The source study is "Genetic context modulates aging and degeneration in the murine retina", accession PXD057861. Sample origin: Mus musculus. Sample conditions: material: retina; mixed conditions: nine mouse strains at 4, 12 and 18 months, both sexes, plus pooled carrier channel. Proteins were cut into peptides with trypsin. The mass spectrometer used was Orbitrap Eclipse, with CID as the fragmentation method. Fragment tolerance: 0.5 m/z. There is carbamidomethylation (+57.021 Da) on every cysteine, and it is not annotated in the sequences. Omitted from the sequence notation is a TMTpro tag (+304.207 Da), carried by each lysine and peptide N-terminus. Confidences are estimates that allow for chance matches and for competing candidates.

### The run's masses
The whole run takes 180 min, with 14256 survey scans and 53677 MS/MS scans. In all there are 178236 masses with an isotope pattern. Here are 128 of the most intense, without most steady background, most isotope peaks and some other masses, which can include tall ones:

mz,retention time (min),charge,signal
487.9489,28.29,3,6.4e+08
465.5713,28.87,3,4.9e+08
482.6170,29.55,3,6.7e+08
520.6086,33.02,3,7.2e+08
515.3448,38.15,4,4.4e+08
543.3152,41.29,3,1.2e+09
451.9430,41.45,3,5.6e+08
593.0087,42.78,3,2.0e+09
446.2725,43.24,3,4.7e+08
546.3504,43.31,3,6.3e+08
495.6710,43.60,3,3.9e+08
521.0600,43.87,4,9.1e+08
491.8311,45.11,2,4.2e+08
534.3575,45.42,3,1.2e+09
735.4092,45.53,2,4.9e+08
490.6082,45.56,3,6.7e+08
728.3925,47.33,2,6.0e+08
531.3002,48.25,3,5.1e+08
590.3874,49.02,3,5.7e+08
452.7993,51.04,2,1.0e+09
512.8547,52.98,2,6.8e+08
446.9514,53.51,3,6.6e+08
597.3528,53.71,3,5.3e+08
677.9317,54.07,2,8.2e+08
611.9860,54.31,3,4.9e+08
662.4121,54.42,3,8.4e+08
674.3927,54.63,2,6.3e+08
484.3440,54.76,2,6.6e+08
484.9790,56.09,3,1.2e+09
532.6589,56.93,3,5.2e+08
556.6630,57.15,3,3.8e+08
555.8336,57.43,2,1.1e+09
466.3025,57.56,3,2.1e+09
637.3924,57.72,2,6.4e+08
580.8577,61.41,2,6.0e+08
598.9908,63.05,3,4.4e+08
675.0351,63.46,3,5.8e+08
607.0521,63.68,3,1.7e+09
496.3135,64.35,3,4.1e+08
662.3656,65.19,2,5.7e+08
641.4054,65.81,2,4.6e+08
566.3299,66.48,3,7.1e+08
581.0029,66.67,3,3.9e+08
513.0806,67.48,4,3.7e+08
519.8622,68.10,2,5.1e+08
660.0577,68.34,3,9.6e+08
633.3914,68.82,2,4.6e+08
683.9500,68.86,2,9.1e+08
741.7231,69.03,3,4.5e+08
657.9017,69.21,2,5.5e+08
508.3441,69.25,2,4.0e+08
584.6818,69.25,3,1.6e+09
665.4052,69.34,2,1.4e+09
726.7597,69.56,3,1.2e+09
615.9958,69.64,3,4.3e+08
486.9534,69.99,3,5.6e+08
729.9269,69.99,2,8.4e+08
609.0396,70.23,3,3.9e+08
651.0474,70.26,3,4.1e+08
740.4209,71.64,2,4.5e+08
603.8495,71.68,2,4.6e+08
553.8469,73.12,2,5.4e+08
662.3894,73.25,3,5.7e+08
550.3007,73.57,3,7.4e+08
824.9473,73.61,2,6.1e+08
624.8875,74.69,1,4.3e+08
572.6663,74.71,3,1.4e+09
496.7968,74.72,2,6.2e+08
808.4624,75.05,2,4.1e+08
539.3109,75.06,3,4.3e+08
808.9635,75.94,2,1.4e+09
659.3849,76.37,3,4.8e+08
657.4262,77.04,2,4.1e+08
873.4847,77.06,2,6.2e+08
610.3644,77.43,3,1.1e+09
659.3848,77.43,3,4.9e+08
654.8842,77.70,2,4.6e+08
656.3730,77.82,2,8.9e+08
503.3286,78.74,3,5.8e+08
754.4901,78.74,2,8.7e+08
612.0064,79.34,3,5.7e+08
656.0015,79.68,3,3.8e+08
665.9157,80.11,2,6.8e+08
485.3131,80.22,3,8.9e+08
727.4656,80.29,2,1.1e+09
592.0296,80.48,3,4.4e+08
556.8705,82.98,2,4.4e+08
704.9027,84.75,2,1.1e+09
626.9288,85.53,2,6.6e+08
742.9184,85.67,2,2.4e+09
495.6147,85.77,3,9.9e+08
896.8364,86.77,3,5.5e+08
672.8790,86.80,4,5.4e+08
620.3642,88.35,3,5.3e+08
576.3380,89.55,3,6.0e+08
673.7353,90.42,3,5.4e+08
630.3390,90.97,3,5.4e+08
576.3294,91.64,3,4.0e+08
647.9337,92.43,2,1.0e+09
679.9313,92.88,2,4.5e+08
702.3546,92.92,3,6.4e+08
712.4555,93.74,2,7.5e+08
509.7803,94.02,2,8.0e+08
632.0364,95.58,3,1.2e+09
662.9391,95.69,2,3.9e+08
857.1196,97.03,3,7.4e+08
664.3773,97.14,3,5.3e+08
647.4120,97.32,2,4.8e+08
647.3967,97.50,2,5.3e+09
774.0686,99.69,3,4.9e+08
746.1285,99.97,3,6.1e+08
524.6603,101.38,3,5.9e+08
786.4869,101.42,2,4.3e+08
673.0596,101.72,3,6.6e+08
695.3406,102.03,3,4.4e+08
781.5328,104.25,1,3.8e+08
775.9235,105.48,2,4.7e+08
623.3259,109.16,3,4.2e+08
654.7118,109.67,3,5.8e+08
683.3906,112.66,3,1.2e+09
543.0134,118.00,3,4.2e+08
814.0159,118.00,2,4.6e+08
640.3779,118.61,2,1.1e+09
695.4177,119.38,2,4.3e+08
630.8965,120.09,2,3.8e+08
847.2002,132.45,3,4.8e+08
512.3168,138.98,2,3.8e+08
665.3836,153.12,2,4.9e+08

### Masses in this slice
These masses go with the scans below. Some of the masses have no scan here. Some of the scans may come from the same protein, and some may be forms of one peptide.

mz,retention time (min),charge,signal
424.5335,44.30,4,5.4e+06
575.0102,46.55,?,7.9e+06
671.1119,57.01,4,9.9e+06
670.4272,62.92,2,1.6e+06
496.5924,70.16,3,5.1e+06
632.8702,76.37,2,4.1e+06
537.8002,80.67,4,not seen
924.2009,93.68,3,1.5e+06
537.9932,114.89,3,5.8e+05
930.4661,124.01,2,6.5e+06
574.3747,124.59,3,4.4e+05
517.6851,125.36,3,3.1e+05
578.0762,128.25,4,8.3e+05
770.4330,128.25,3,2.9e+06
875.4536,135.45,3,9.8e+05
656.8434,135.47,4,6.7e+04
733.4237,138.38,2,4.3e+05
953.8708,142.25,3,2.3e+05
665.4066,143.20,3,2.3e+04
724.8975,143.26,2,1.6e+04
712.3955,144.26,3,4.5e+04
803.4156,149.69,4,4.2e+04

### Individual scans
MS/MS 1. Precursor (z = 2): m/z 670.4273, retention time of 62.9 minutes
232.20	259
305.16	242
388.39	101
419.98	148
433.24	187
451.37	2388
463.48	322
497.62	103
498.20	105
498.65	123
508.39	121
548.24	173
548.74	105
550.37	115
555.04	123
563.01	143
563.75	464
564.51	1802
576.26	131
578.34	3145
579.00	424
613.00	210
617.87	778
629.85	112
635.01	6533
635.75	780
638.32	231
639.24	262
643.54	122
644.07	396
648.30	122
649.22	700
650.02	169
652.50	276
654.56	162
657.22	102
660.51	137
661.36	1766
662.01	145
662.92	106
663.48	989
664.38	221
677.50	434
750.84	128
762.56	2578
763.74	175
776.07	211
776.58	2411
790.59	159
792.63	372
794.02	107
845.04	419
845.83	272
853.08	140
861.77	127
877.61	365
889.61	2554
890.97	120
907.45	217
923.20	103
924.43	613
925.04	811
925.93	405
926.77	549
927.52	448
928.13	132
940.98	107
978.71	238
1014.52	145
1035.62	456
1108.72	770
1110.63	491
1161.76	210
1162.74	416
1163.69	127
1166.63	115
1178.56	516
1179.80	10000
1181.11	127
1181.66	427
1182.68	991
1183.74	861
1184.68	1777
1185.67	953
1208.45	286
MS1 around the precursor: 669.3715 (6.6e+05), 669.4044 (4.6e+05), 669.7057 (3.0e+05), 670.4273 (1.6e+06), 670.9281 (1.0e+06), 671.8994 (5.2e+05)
Assigned peaks: y1 +K 451.37 | y2 +I 564.51 | y3 +V 663.48 | y4 +V 762.56 | y5 +D 877.61 | y6 +T 978.71 | b2 +GT 463.48 | b3 +D 578.34 | b4 +V 677.50 | b5 +V 776.58 | b6 +I 889.61 | parent-H2O²⁺ 661.36 | y3 isotope 664.38 | y4 isotope 763.74
ID: GTDVVIK
Conf.: 95%
Next best: none
Protein: Isoleucine--tRNA ligase, mitochondrial (Iars2, Q8BIJ6)

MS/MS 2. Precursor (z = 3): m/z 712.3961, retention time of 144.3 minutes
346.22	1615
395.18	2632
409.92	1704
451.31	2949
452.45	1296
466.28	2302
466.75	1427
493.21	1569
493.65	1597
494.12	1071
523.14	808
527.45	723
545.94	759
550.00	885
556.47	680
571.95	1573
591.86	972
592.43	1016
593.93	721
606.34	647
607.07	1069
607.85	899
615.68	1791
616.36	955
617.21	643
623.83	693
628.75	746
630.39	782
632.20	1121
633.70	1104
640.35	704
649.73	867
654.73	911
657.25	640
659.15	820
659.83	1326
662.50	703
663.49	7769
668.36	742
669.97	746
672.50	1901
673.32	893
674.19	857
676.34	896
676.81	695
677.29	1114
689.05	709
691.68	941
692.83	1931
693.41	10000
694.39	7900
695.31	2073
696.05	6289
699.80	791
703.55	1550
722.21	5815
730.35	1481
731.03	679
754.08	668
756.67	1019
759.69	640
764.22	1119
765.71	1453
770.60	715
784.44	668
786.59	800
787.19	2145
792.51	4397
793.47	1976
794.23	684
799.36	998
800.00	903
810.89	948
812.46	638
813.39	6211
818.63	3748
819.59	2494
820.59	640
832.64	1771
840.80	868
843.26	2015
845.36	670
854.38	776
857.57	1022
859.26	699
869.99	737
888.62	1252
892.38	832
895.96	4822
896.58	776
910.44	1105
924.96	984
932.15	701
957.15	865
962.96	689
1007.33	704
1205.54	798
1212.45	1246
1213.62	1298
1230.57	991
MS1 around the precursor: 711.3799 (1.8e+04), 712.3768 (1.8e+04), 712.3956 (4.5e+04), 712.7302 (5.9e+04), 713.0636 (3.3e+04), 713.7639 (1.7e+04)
Assigned peaks: y3 +GNR 346.22 | y4 +F 493.21 | y5 +L 606.34 | y6 +S 693.41 | y7 +V 792.51 | b3 +ATD 592.43 | b5 +LL 818.63 | b10²⁺ 672.50 | b11²⁺ +V 722.21 | b12²⁺ +S 765.71 | b14²⁺ +LF 895.96 | b9-H2O²⁺ 607.07 | b10-H2O²⁺ 663.49 | b12-H2O²⁺ 756.67 | y7 isotope 793.47 | b5 isotope 819.59
ID: ATDLLLD[Dehydrated]DSLVSLFGNR
Conf.: 40%
Next best: ATDLLLDD[Dehydrated]SLVSLFGNR (40%); ATDLLLDDS[Dehydrated]LVSLFGNR (5%)
Too few site-determining ions to place the modification firmly.
Protein: Peroxiredoxin-5, mitochondrial (Prdx5, P99029)

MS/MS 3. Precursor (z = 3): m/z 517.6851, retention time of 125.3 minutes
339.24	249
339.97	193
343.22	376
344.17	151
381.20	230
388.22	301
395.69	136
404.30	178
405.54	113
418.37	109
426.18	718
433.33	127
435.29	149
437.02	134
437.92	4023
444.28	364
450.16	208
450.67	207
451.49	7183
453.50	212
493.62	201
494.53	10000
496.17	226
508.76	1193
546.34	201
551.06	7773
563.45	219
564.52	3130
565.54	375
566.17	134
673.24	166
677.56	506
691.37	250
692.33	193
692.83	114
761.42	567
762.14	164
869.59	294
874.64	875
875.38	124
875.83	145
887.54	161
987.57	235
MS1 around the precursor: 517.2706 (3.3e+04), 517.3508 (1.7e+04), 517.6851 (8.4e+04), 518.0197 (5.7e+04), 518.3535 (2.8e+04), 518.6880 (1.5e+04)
Assigned peaks: y1 +K 451.49 | y2 +L 564.52 | y3 +L 677.56 | y6²⁺ +LLL 508.76 | b4 761.42 | b5 +L 874.64 | b5²⁺ 437.92 | b6 +L 987.57 | b6²⁺ 494.53 | b7²⁺ +L 551.06 | y2 isotope 565.54
ID: ETLLLLLK
Conf.: 90%
Next best: ETLILLLK (10%)
These differ only by I and L, which have the same mass.
Protein: von Willebrand factor A domain-containing protein 5A (Vwa5a, Q99KC8)

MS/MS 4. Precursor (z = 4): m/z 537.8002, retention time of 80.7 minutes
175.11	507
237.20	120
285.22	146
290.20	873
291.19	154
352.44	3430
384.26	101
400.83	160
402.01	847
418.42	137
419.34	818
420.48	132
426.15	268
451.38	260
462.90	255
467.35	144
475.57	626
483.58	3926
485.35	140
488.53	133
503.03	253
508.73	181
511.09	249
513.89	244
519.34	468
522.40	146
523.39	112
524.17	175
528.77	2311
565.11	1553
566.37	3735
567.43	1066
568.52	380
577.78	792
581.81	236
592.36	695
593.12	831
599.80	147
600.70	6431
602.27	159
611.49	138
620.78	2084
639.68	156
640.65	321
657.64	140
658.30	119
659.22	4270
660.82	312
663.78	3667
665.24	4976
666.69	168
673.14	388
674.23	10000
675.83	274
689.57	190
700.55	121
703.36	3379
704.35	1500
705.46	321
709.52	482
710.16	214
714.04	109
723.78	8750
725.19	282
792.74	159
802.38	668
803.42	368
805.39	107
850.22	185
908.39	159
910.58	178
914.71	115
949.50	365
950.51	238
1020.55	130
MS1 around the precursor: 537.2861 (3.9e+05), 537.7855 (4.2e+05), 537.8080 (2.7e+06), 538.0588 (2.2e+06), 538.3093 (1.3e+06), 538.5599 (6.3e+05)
Assigned peaks: y1 +R 175.11 | y2 +D 290.20 | y3 +E 419.34 | y4 +F 566.37 | y5 +H 703.36 | y5²⁺ 352.44 | y6 +V 802.38 | y6²⁺ 402.01 | y7 +F 949.50 | y7²⁺ 475.57 | y8 +A 1020.55 | y8²⁺ 511.09 | y9²⁺ +Y 592.36 | b3²⁺ +LKD 483.58 | b4²⁺ +Y 565.11 | b5²⁺ +A 600.70 | b6²⁺ +F 674.23 | b7²⁺ +V 723.78 | b8³⁺ +H 528.77 | b10³⁺ +FE 620.78 | y3 isotope 420.48 | y4 isotope 567.43 | y5 isotope 704.35 | y6 isotope 803.42 | y7 isotope 950.51
ID: LKDYAFVHFEDR
Conf.: 99%
Next best: none
Protein: Heterogeneous nuclear ribonucleoprotein Q (Hnrnpr, Q8VHM5)

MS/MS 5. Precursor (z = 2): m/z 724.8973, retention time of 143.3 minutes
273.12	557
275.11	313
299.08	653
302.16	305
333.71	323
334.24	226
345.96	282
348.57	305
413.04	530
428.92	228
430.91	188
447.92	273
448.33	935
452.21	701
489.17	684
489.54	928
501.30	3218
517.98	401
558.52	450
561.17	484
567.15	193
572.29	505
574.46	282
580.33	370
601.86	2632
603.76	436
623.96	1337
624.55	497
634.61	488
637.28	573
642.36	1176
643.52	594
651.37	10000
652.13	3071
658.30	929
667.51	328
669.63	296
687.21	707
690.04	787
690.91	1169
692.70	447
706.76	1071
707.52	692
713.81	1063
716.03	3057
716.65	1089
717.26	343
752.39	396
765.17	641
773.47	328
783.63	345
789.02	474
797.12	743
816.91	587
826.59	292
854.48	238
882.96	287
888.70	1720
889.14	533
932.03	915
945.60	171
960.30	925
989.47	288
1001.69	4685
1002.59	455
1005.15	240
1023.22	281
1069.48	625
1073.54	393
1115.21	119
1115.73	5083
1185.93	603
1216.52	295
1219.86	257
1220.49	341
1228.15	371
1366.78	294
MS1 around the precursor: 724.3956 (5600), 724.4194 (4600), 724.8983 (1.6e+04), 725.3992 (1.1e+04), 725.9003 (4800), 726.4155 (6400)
Assigned peaks: y2 +WE 334.24 | y3 +N 448.33 | y7 960.30 | y8 +I 1073.54 | b2 +AI 489.54 | b5 +WNV 888.70 | b6 +I 1001.69 | b7 +N 1115.73 | y5-H2O 642.36 | parent-H2O²⁺ 716.03 | b6 isotope 1002.59
ID: AIWNVINWE
Conf.: 99%
Next best: none
Protein: Superoxide dismutase [Mn], mitochondrial (Sod2, P09671)

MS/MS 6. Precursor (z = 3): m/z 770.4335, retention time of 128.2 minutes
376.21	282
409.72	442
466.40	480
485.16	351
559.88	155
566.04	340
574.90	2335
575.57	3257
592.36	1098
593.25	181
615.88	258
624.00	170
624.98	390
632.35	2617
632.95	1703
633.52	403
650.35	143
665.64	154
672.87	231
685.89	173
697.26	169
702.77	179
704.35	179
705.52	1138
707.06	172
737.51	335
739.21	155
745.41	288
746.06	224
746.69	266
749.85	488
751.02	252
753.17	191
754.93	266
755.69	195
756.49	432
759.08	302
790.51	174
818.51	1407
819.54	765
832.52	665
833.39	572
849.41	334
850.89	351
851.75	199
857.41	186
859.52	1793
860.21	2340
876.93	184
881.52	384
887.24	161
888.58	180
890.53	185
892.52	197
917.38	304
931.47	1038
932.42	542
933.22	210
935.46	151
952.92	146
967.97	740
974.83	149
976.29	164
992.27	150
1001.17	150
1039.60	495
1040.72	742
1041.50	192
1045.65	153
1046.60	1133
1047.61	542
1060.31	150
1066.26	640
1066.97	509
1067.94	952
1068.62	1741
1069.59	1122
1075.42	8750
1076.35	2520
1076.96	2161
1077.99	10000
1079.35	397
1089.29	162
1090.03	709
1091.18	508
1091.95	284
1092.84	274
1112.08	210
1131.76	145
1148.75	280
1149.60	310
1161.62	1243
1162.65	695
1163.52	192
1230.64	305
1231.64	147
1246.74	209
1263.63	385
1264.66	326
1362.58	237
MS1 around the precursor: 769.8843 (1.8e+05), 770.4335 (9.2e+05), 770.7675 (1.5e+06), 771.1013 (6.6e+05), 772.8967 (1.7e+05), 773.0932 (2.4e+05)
Assigned peaks: y7 849.41 | y10 +SLV 1148.75 | y10²⁺ 574.90 | y11 +D 1263.63 | y15²⁺ 859.52 | b1 +A 376.21 | b3 +TD 592.36 | b4 +L 705.52 | b5 +L 818.51 | b7 +LD 1046.60 | b8 +D 1161.62 | b9²⁺ +S 624.98 | b17²⁺ 1067.94 | y6-NH3 745.41 | b9-H2O 1230.64 | b9-H2O²⁺ 615.88 | y11²⁺ or y5-NH3 632.35 | y8-NH3 or b6 931.47 | b3 isotope 593.25 | b5 isotope 819.54 | b7 isotope 1047.61 | b8 isotope 1162.65 | b9-H2O isotope 1231.64 | y11 isotope 1264.66
ID: ATDLLLDDSLVSLFGNRR
Conf.: 99%
Next best: none
Protein: Peroxiredoxin-5, mitochondrial (Prdx5, P99029)

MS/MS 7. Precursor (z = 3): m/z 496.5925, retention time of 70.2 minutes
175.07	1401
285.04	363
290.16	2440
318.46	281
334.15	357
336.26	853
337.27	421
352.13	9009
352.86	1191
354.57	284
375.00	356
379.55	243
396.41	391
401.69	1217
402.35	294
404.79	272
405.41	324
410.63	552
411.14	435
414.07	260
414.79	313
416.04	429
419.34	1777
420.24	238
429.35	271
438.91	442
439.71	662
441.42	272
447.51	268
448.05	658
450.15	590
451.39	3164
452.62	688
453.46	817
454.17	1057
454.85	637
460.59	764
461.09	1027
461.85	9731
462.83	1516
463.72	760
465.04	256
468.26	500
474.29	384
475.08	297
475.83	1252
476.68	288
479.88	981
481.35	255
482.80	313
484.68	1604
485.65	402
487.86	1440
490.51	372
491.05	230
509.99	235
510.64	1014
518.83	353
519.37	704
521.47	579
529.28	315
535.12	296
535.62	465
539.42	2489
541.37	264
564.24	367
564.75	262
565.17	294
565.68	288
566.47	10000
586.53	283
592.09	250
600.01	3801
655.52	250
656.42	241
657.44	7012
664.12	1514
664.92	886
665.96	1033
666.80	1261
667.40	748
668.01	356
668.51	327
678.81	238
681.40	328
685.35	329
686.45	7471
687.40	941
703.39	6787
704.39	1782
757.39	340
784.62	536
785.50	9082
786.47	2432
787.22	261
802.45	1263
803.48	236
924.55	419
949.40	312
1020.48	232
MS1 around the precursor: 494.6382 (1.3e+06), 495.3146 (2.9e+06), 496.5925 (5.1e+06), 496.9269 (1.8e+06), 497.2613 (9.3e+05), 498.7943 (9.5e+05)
Compared with scan 4, the neutral mass is about 660.42 Da lighter. Recurring here: scan 4's y3, y4, y5, y5²⁺, y6, y6²⁺, y8 and y8²⁺.
Assigned peaks: y1 +R 175.07 | y2 +D 290.16 | y3 +E 419.34 | y4 +F 566.47 | y5 +H 703.39 | y5²⁺ 352.13 | y6 +V 802.45 | y6²⁺ 401.69 | y8 +AF 1020.48 | y8²⁺ 510.64 | b1 +Y 468.26 | b2 +A 539.42 | b3 +F 686.45 | b4 +V 785.50 | b5²⁺ +H 461.85 | b7²⁺ +FE 600.01 | b8²⁺ +D 657.44 | y3 isotope 420.24 | b3 isotope 687.40 | y5 isotope 704.39 | b4 isotope 786.47 | y6 isotope 803.48
ID: YAFVHFEDR
Conf.: 99%
Next best: none
Protein: Heterogeneous nuclear ribonucleoprotein Q (Hnrnpr, Q8VHM5)

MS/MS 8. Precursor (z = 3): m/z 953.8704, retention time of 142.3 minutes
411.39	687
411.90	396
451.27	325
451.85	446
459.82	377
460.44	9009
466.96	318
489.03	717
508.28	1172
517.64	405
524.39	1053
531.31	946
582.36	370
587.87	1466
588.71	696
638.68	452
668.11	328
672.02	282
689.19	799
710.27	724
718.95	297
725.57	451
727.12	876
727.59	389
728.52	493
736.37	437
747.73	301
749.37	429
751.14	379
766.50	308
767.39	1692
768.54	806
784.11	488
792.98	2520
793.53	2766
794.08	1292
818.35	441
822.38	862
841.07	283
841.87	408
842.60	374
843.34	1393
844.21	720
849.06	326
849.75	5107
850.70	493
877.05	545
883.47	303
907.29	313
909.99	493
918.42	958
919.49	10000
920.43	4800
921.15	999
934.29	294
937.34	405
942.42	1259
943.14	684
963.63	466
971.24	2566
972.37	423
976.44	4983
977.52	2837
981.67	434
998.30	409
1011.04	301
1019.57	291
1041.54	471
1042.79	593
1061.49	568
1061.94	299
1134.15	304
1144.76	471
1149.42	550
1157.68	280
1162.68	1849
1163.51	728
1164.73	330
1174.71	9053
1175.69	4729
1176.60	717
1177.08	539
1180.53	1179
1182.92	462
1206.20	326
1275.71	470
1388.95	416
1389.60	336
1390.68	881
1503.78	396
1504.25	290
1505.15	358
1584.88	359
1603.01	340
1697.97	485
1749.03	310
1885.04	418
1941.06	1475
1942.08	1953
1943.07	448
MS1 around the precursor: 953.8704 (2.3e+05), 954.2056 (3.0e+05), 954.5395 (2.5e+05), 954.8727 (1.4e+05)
Assigned peaks: y1 +K 451.27 | y2 +G 508.28 | y5 +PGC 822.38 | y6 +P 919.49 | y6²⁺ 460.44 | y7 +G 976.44 | y8 +W 1162.68 | y9 +L 1275.71 | y13²⁺ 843.34 | b7 1061.49 | b7²⁺ 531.31 | b8 +I 1174.71 | b8²⁺ 587.87 | b11²⁺ +PSL 736.37 | b12 +I 1584.88 | b12²⁺ 792.98 | b13 +L 1697.97 | b13²⁺ 849.75 | b14²⁺ +W 942.42 | b15 +G 1941.06 | b15²⁺ 971.24 | b16²⁺ +P 1019.57 | b8-NH3 1157.68 | y6 isotope 920.43 | y7 isotope 977.52 | y8 isotope 1163.51 | b8 isotope 1175.69 | b15 isotope 1942.08
ID: SLLEANEIPSLILWGPPGCGK
Conf.: 99%
Next best: none
Protein: ATPase WRNIP1 (Wrnip1, Q91XU0)

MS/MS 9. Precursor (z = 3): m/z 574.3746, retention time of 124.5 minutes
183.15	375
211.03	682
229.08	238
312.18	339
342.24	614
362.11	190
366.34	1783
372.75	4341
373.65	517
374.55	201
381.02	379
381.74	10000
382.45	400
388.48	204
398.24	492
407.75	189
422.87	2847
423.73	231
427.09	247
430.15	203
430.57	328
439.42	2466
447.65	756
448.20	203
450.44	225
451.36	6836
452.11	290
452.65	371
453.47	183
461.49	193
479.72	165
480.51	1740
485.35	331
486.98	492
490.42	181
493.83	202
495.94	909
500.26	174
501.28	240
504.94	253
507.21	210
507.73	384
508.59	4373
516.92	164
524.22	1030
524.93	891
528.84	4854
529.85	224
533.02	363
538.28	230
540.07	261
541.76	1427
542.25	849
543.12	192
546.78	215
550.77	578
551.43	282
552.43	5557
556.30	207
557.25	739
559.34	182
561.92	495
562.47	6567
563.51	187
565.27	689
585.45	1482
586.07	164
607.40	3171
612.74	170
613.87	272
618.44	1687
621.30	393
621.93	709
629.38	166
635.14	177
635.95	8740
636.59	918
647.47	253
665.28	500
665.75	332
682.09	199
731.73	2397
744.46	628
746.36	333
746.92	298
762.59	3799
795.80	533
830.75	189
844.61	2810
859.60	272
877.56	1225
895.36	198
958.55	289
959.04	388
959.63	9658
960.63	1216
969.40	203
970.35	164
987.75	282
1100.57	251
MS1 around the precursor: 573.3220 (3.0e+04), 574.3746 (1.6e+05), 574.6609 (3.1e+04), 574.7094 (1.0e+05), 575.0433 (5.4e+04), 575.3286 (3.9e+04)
Assigned peaks: y1 +K 451.36 | y2 +T 552.43 | y4 +PL 762.59 | y4²⁺ 381.74 | y5 +D 877.56 | y5²⁺ 439.42 | y6²⁺ +L 495.94 | b3 +ISI 618.44 | b4²⁺ +I 366.34 | b5 +L 844.61 | b5²⁺ 422.87 | b6 +D 959.63 | b6²⁺ 480.51 | b7²⁺ +P 528.84 | b8²⁺ +L 585.45 | b9²⁺ +T 635.95 | y3-H2O 647.47 | y5-H2O 859.60 | b6 isotope 960.63
ID: ISIILDPLTK
Conf.: 99%
Next best: none
Protein: NADH-ubiquinone oxidoreductase chain 4 (Mtnd4, P03911)

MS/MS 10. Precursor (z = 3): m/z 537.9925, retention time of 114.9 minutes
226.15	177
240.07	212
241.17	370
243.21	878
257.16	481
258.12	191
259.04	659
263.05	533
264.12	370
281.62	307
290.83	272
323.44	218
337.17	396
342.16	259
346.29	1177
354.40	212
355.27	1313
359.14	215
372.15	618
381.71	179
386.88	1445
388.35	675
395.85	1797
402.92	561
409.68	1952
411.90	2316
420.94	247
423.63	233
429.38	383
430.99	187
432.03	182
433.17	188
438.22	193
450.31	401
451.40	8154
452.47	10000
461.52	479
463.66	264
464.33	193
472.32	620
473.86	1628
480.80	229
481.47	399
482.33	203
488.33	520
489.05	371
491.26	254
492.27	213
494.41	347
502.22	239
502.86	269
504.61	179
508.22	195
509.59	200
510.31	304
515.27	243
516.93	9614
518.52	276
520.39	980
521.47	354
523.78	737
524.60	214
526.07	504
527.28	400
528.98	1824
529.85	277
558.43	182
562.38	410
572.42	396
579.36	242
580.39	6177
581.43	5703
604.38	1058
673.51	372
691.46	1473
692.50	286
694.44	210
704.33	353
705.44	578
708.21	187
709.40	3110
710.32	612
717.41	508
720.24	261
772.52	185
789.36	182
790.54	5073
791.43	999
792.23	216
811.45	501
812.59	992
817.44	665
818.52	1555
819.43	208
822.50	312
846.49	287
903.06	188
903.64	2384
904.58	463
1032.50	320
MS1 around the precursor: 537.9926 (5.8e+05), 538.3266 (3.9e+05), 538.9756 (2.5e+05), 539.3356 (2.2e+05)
Assigned peaks: y1 +K 451.40 | y2 +E 580.39 | y3 +E 709.40 | y3²⁺ 355.27 | y4 +L 822.50 | y4²⁺ 411.90 | b1 +W 491.26 | b2 +L 604.38 | b3 +S 691.46 | b4 +V 790.54 | b4²⁺ 395.85 | b5 +L 903.64 | b5²⁺ 452.47 | b6²⁺ +E 516.93 | y2-H2O 562.38 | b4-H2O²⁺ 386.88 | b3²⁺ or y3-H2O²⁺ 346.29 | y3 isotope 710.32 | b4 isotope 791.43
ID: WLSVLEEK
Conf.: 99%
Next best: none
Protein: Acetoacetyl-CoA synthetase (Aacs, Q9D2R0)

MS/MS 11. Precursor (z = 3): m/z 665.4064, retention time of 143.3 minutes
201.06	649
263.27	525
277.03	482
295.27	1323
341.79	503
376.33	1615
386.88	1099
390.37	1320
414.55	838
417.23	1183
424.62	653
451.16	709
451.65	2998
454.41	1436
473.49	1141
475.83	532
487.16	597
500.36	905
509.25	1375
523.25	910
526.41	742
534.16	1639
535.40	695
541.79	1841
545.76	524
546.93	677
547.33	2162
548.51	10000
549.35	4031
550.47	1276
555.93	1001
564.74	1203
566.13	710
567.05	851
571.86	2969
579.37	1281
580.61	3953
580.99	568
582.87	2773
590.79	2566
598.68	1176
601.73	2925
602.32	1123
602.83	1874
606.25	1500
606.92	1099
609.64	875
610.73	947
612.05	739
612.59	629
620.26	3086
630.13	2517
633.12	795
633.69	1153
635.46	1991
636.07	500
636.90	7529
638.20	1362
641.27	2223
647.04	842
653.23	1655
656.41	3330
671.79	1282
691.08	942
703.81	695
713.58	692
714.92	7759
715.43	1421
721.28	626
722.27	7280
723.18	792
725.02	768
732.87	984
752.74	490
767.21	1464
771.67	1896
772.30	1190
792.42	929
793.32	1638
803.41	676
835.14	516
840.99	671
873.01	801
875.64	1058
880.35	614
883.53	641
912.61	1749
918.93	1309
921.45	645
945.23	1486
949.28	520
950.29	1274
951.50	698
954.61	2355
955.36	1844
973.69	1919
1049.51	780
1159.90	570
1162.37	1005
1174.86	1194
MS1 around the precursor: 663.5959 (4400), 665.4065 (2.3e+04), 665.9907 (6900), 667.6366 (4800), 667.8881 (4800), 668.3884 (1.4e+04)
Assigned peaks: y2 +PK 548.51 | y3 +S 635.46 | y4 +S 722.27 | b6 973.69 | b7 +W 1159.90 | b7²⁺ 580.61 | b8²⁺ +L 636.90 | y4 isotope 723.18
ID: MLLPLTWLSSPK
Conf.: 99%
Next best: none
Protein: NADH-ubiquinone oxidoreductase chain 4 (Mtnd4, P03911)

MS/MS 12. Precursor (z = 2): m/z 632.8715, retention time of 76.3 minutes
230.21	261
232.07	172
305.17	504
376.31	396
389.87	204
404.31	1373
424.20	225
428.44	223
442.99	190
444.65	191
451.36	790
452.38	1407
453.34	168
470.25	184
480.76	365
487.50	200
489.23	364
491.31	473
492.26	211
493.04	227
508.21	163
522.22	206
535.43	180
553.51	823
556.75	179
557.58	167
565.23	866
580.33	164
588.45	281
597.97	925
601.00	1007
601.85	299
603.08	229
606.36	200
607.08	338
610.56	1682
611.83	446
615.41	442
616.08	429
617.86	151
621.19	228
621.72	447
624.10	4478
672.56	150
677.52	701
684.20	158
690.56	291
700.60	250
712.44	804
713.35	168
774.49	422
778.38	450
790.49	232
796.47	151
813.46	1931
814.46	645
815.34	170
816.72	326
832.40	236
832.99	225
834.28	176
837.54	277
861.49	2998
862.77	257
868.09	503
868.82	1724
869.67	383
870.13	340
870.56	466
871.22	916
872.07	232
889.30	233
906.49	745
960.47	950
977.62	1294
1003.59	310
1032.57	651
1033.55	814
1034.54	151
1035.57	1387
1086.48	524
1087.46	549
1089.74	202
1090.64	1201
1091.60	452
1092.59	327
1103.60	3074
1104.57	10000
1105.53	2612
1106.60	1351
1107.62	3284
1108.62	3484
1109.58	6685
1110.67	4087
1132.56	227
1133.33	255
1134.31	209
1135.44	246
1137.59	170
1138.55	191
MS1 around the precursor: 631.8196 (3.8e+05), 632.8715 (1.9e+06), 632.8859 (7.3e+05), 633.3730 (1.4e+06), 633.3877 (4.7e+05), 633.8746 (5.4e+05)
Assigned peaks: y5 588.45 | y6 +W 774.49 | y7 +S 861.49 | b1 +V 404.31 | b2 +S 491.31 | b3 +W 677.52 | b4 +T 778.38 | b5 +Q 906.49 | b6 +A 977.62 | b7 +L 1090.64 | b6-NH3 960.47 | a1 376.31 | parent-H2O²⁺ 624.10 | b2 isotope 492.26 | b7 isotope 1091.60
ID: VSWTQALR
Conf.: 90%
Next best: none
Protein: Nrf1 protein (Nrf1, Q99K73)

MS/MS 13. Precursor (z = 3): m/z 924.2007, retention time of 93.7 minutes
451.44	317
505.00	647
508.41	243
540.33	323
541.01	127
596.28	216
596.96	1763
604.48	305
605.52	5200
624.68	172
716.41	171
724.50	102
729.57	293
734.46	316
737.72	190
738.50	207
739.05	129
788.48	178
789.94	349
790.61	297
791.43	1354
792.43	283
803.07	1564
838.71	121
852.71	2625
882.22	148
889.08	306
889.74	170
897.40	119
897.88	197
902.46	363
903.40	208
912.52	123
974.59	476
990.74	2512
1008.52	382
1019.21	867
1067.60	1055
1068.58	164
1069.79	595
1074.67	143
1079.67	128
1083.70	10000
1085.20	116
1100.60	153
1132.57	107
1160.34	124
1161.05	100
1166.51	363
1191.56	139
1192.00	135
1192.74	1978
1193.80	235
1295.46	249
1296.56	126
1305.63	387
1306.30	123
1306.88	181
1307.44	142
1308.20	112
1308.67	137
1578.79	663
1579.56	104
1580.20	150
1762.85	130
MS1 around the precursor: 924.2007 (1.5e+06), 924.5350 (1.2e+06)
Assigned peaks: y1 +K 451.44 | y2 +G 508.41 | y3 +P 605.52 | y4 +E 734.46 | y5 +G 791.43 | y7 +FE 1067.60 | y8 +V 1166.51 | y12 1578.79 | y12²⁺ 789.94 | b4²⁺ 505.00 | b5²⁺ +A 540.33 | b6 +I 1192.74 | b6²⁺ 596.96 | b9²⁺ +PSV 738.50 | b10²⁺ +E 803.07 | b11²⁺ +V 852.71 | b13²⁺ +FE 990.74 | b14²⁺ +G 1019.21 | b15²⁺ +E 1083.70 | y6-H2O 902.46 | b9-H2O²⁺ 729.57 | y5 isotope 792.43 | y6-H2O isotope 903.40 | y7 isotope 1068.58 | b6 isotope 1193.80
ID: KVGDAIPSVEVFEGEPGK
Conf.: 99%
Next best: none
Protein: Peroxiredoxin-5, mitochondrial (Prdx5, P99029)

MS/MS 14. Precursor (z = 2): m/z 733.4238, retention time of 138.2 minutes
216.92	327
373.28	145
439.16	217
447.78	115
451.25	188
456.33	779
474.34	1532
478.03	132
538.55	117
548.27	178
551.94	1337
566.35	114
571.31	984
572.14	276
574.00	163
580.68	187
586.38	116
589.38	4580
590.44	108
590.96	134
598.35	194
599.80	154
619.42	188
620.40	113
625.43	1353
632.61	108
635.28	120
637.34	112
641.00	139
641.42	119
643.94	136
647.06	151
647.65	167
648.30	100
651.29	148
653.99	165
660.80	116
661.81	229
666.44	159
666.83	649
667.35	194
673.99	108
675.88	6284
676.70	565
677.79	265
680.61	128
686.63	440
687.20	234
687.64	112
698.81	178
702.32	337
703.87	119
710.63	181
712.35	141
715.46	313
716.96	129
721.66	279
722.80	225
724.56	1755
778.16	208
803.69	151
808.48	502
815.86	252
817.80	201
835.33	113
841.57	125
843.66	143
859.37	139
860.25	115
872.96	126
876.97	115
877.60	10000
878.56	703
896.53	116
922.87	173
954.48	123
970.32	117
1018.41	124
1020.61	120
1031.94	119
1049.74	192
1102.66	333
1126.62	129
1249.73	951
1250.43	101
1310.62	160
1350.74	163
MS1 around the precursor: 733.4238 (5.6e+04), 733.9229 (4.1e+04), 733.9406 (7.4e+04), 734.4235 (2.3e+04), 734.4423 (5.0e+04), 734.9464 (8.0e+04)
Assigned peaks: y6 589.38 | b4 721.66 | b6 +GV 877.60 | b9 +PGA 1102.66 | b10 +F 1249.73 | y5-H2O 474.34 | y6-H2O 571.31 | parent-H2O²⁺ 724.56 | y6-H2O isotope 572.14 | y6 isotope 590.44 | b6 isotope 878.56
ID: GVLFGVPGAFTP
Conf.: 99%
Next best: none
Protein: Peroxiredoxin-5, mitochondrial (Prdx5, P99029)

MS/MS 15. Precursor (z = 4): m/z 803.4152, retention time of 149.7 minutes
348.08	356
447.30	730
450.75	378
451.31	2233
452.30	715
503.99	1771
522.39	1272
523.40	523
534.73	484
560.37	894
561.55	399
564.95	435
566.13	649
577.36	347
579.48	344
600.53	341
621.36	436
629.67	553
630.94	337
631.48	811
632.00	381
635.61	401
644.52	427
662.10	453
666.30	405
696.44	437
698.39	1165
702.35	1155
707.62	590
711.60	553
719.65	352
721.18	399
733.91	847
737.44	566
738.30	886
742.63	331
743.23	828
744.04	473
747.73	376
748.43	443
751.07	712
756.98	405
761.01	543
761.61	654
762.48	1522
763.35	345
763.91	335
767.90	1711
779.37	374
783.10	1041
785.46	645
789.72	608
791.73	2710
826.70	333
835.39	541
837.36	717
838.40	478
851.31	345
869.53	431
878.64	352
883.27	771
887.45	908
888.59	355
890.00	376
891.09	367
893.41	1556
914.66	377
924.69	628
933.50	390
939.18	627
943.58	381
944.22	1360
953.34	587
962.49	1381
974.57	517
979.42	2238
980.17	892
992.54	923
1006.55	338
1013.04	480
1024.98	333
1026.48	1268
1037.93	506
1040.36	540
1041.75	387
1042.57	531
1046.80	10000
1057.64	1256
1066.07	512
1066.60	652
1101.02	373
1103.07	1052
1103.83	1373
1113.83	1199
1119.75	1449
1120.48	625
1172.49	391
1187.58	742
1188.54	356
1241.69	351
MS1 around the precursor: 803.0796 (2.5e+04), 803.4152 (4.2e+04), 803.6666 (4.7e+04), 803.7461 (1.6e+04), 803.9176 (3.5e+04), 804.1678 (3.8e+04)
Assigned peaks: y5 577.36 | y8 +DNS 893.41 | y11 +QGY 1241.69 | y19²⁺ 1046.80 | y20²⁺ +L 1103.07 | b4 762.48 | b6 +ML 1006.55 | b6²⁺ 503.99 | b7 +L 1119.75 | y5-NH3 or b7²⁺ 560.37 | b4 isotope 763.35
ID: ETLNMLLPEIMPGLIQGYDNSESSVR
Conf.: 90%
Next best: none
Protein: CLIP-associating protein 2 (Clasp2, Q8BRT1)

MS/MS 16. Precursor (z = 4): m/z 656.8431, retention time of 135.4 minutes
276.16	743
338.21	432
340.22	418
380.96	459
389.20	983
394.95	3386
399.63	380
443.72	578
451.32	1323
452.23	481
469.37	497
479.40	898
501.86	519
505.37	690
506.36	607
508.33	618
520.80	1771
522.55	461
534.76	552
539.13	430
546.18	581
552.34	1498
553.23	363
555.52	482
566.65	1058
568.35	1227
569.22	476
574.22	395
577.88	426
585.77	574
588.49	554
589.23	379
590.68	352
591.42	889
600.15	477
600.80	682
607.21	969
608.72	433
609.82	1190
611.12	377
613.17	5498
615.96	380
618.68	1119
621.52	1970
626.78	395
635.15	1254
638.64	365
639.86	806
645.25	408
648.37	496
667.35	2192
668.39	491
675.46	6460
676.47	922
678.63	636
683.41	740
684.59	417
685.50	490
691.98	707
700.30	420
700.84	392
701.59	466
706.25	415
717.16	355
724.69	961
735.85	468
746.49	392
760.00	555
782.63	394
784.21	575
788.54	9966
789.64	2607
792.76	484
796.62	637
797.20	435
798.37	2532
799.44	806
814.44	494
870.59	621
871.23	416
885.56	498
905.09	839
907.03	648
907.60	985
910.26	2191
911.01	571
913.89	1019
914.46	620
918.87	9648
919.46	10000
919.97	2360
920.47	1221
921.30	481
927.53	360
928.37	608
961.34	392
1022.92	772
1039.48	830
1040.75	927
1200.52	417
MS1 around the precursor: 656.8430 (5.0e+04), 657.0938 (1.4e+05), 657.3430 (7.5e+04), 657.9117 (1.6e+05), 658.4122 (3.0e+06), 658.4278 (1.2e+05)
Assigned peaks: y2 +TR 276.16 | y3 +L 389.20 | y4 +Y 552.34 | y5 +D 667.35 | y6 +M 798.37 | y7 +E 927.53 | y10²⁺ +DLN 635.15 | y15²⁺ 918.87 | b2 +AE 505.37 | b4 +LG 675.46 | b5 +I 788.54 | b5²⁺ 394.95 | b6 +P 885.56 | b14²⁺ 913.89 | b14-H2O²⁺ 905.09 | y4 isotope 553.23 | y5 isotope 668.39 | b4 isotope 676.47 | b5 isotope 789.64 | y6 isotope 799.44
ID: AELGIPLEEVDLNEMDYLTR
Conf.: 99%
Next best: none
Protein: Isopentenyl-diphosphate Delta-isomerase 1 (Idi1, P58044)

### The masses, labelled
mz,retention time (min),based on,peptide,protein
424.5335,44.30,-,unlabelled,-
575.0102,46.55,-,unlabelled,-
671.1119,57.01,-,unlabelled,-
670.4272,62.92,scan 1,GTDVVIK,Iars2
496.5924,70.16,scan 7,YAFVHFEDR,Hnrnpr
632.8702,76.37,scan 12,VSWTQALR,Nrf1
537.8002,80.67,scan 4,LKDYAFVHFEDR,Hnrnpr
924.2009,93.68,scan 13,KVGDAIPSVEVFEGEPGK,Prdx5
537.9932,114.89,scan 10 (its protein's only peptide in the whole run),WLSVLEEK,Aacs (rests on one peptide)
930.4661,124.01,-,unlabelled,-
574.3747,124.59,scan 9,ISIILDPLTK,Mtnd4
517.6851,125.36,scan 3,ETLLLLLK,Vwa5a
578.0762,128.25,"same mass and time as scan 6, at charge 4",ATDLLLDDSLVSLFGNRR,Prdx5
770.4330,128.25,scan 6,ATDLLLDDSLVSLFGNRR,Prdx5
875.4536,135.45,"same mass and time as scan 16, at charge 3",AELGIPLEEVDLNEMDYLTR,Idi1
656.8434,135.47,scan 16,AELGIPLEEVDLNEMDYLTR,Idi1
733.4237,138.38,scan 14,GVLFGVPGAFTP,Prdx5
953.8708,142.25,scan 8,SLLEANEIPSLILWGPPGCGK,Wrnip1
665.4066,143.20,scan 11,MLLPLTWLSSPK,Mtnd4
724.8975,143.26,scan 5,AIWNVINWE,Sod2
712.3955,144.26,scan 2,ATDLLLD[Dehydrated]DSLVSLFGNR (site uncertain),Prdx5
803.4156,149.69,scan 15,ETLNMLLPEIMPGLIQGYDNSESSVR,Clasp2

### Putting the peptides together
- Scans 2, 6, 13 and 14: 4 peptides of Peroxiredoxin-5, mitochondrial (Prdx5, P99029). These scans cover residues 53-70, 83-94 and 156-173 of its 210 residues.
- Scans 4 and 7: 2 peptides of Heterogeneous nuclear ribonucleoprotein Q (Hnrnpr, Q8VHM5). These scans cover residues 373-384 of its 632 residues.
- Scans 9 and 11: 2 peptides of NADH-ubiquinone oxidoreductase chain 4 (Mtnd4, P03911). These scans cover residues 10-21 and 246-255 of its 459 residues.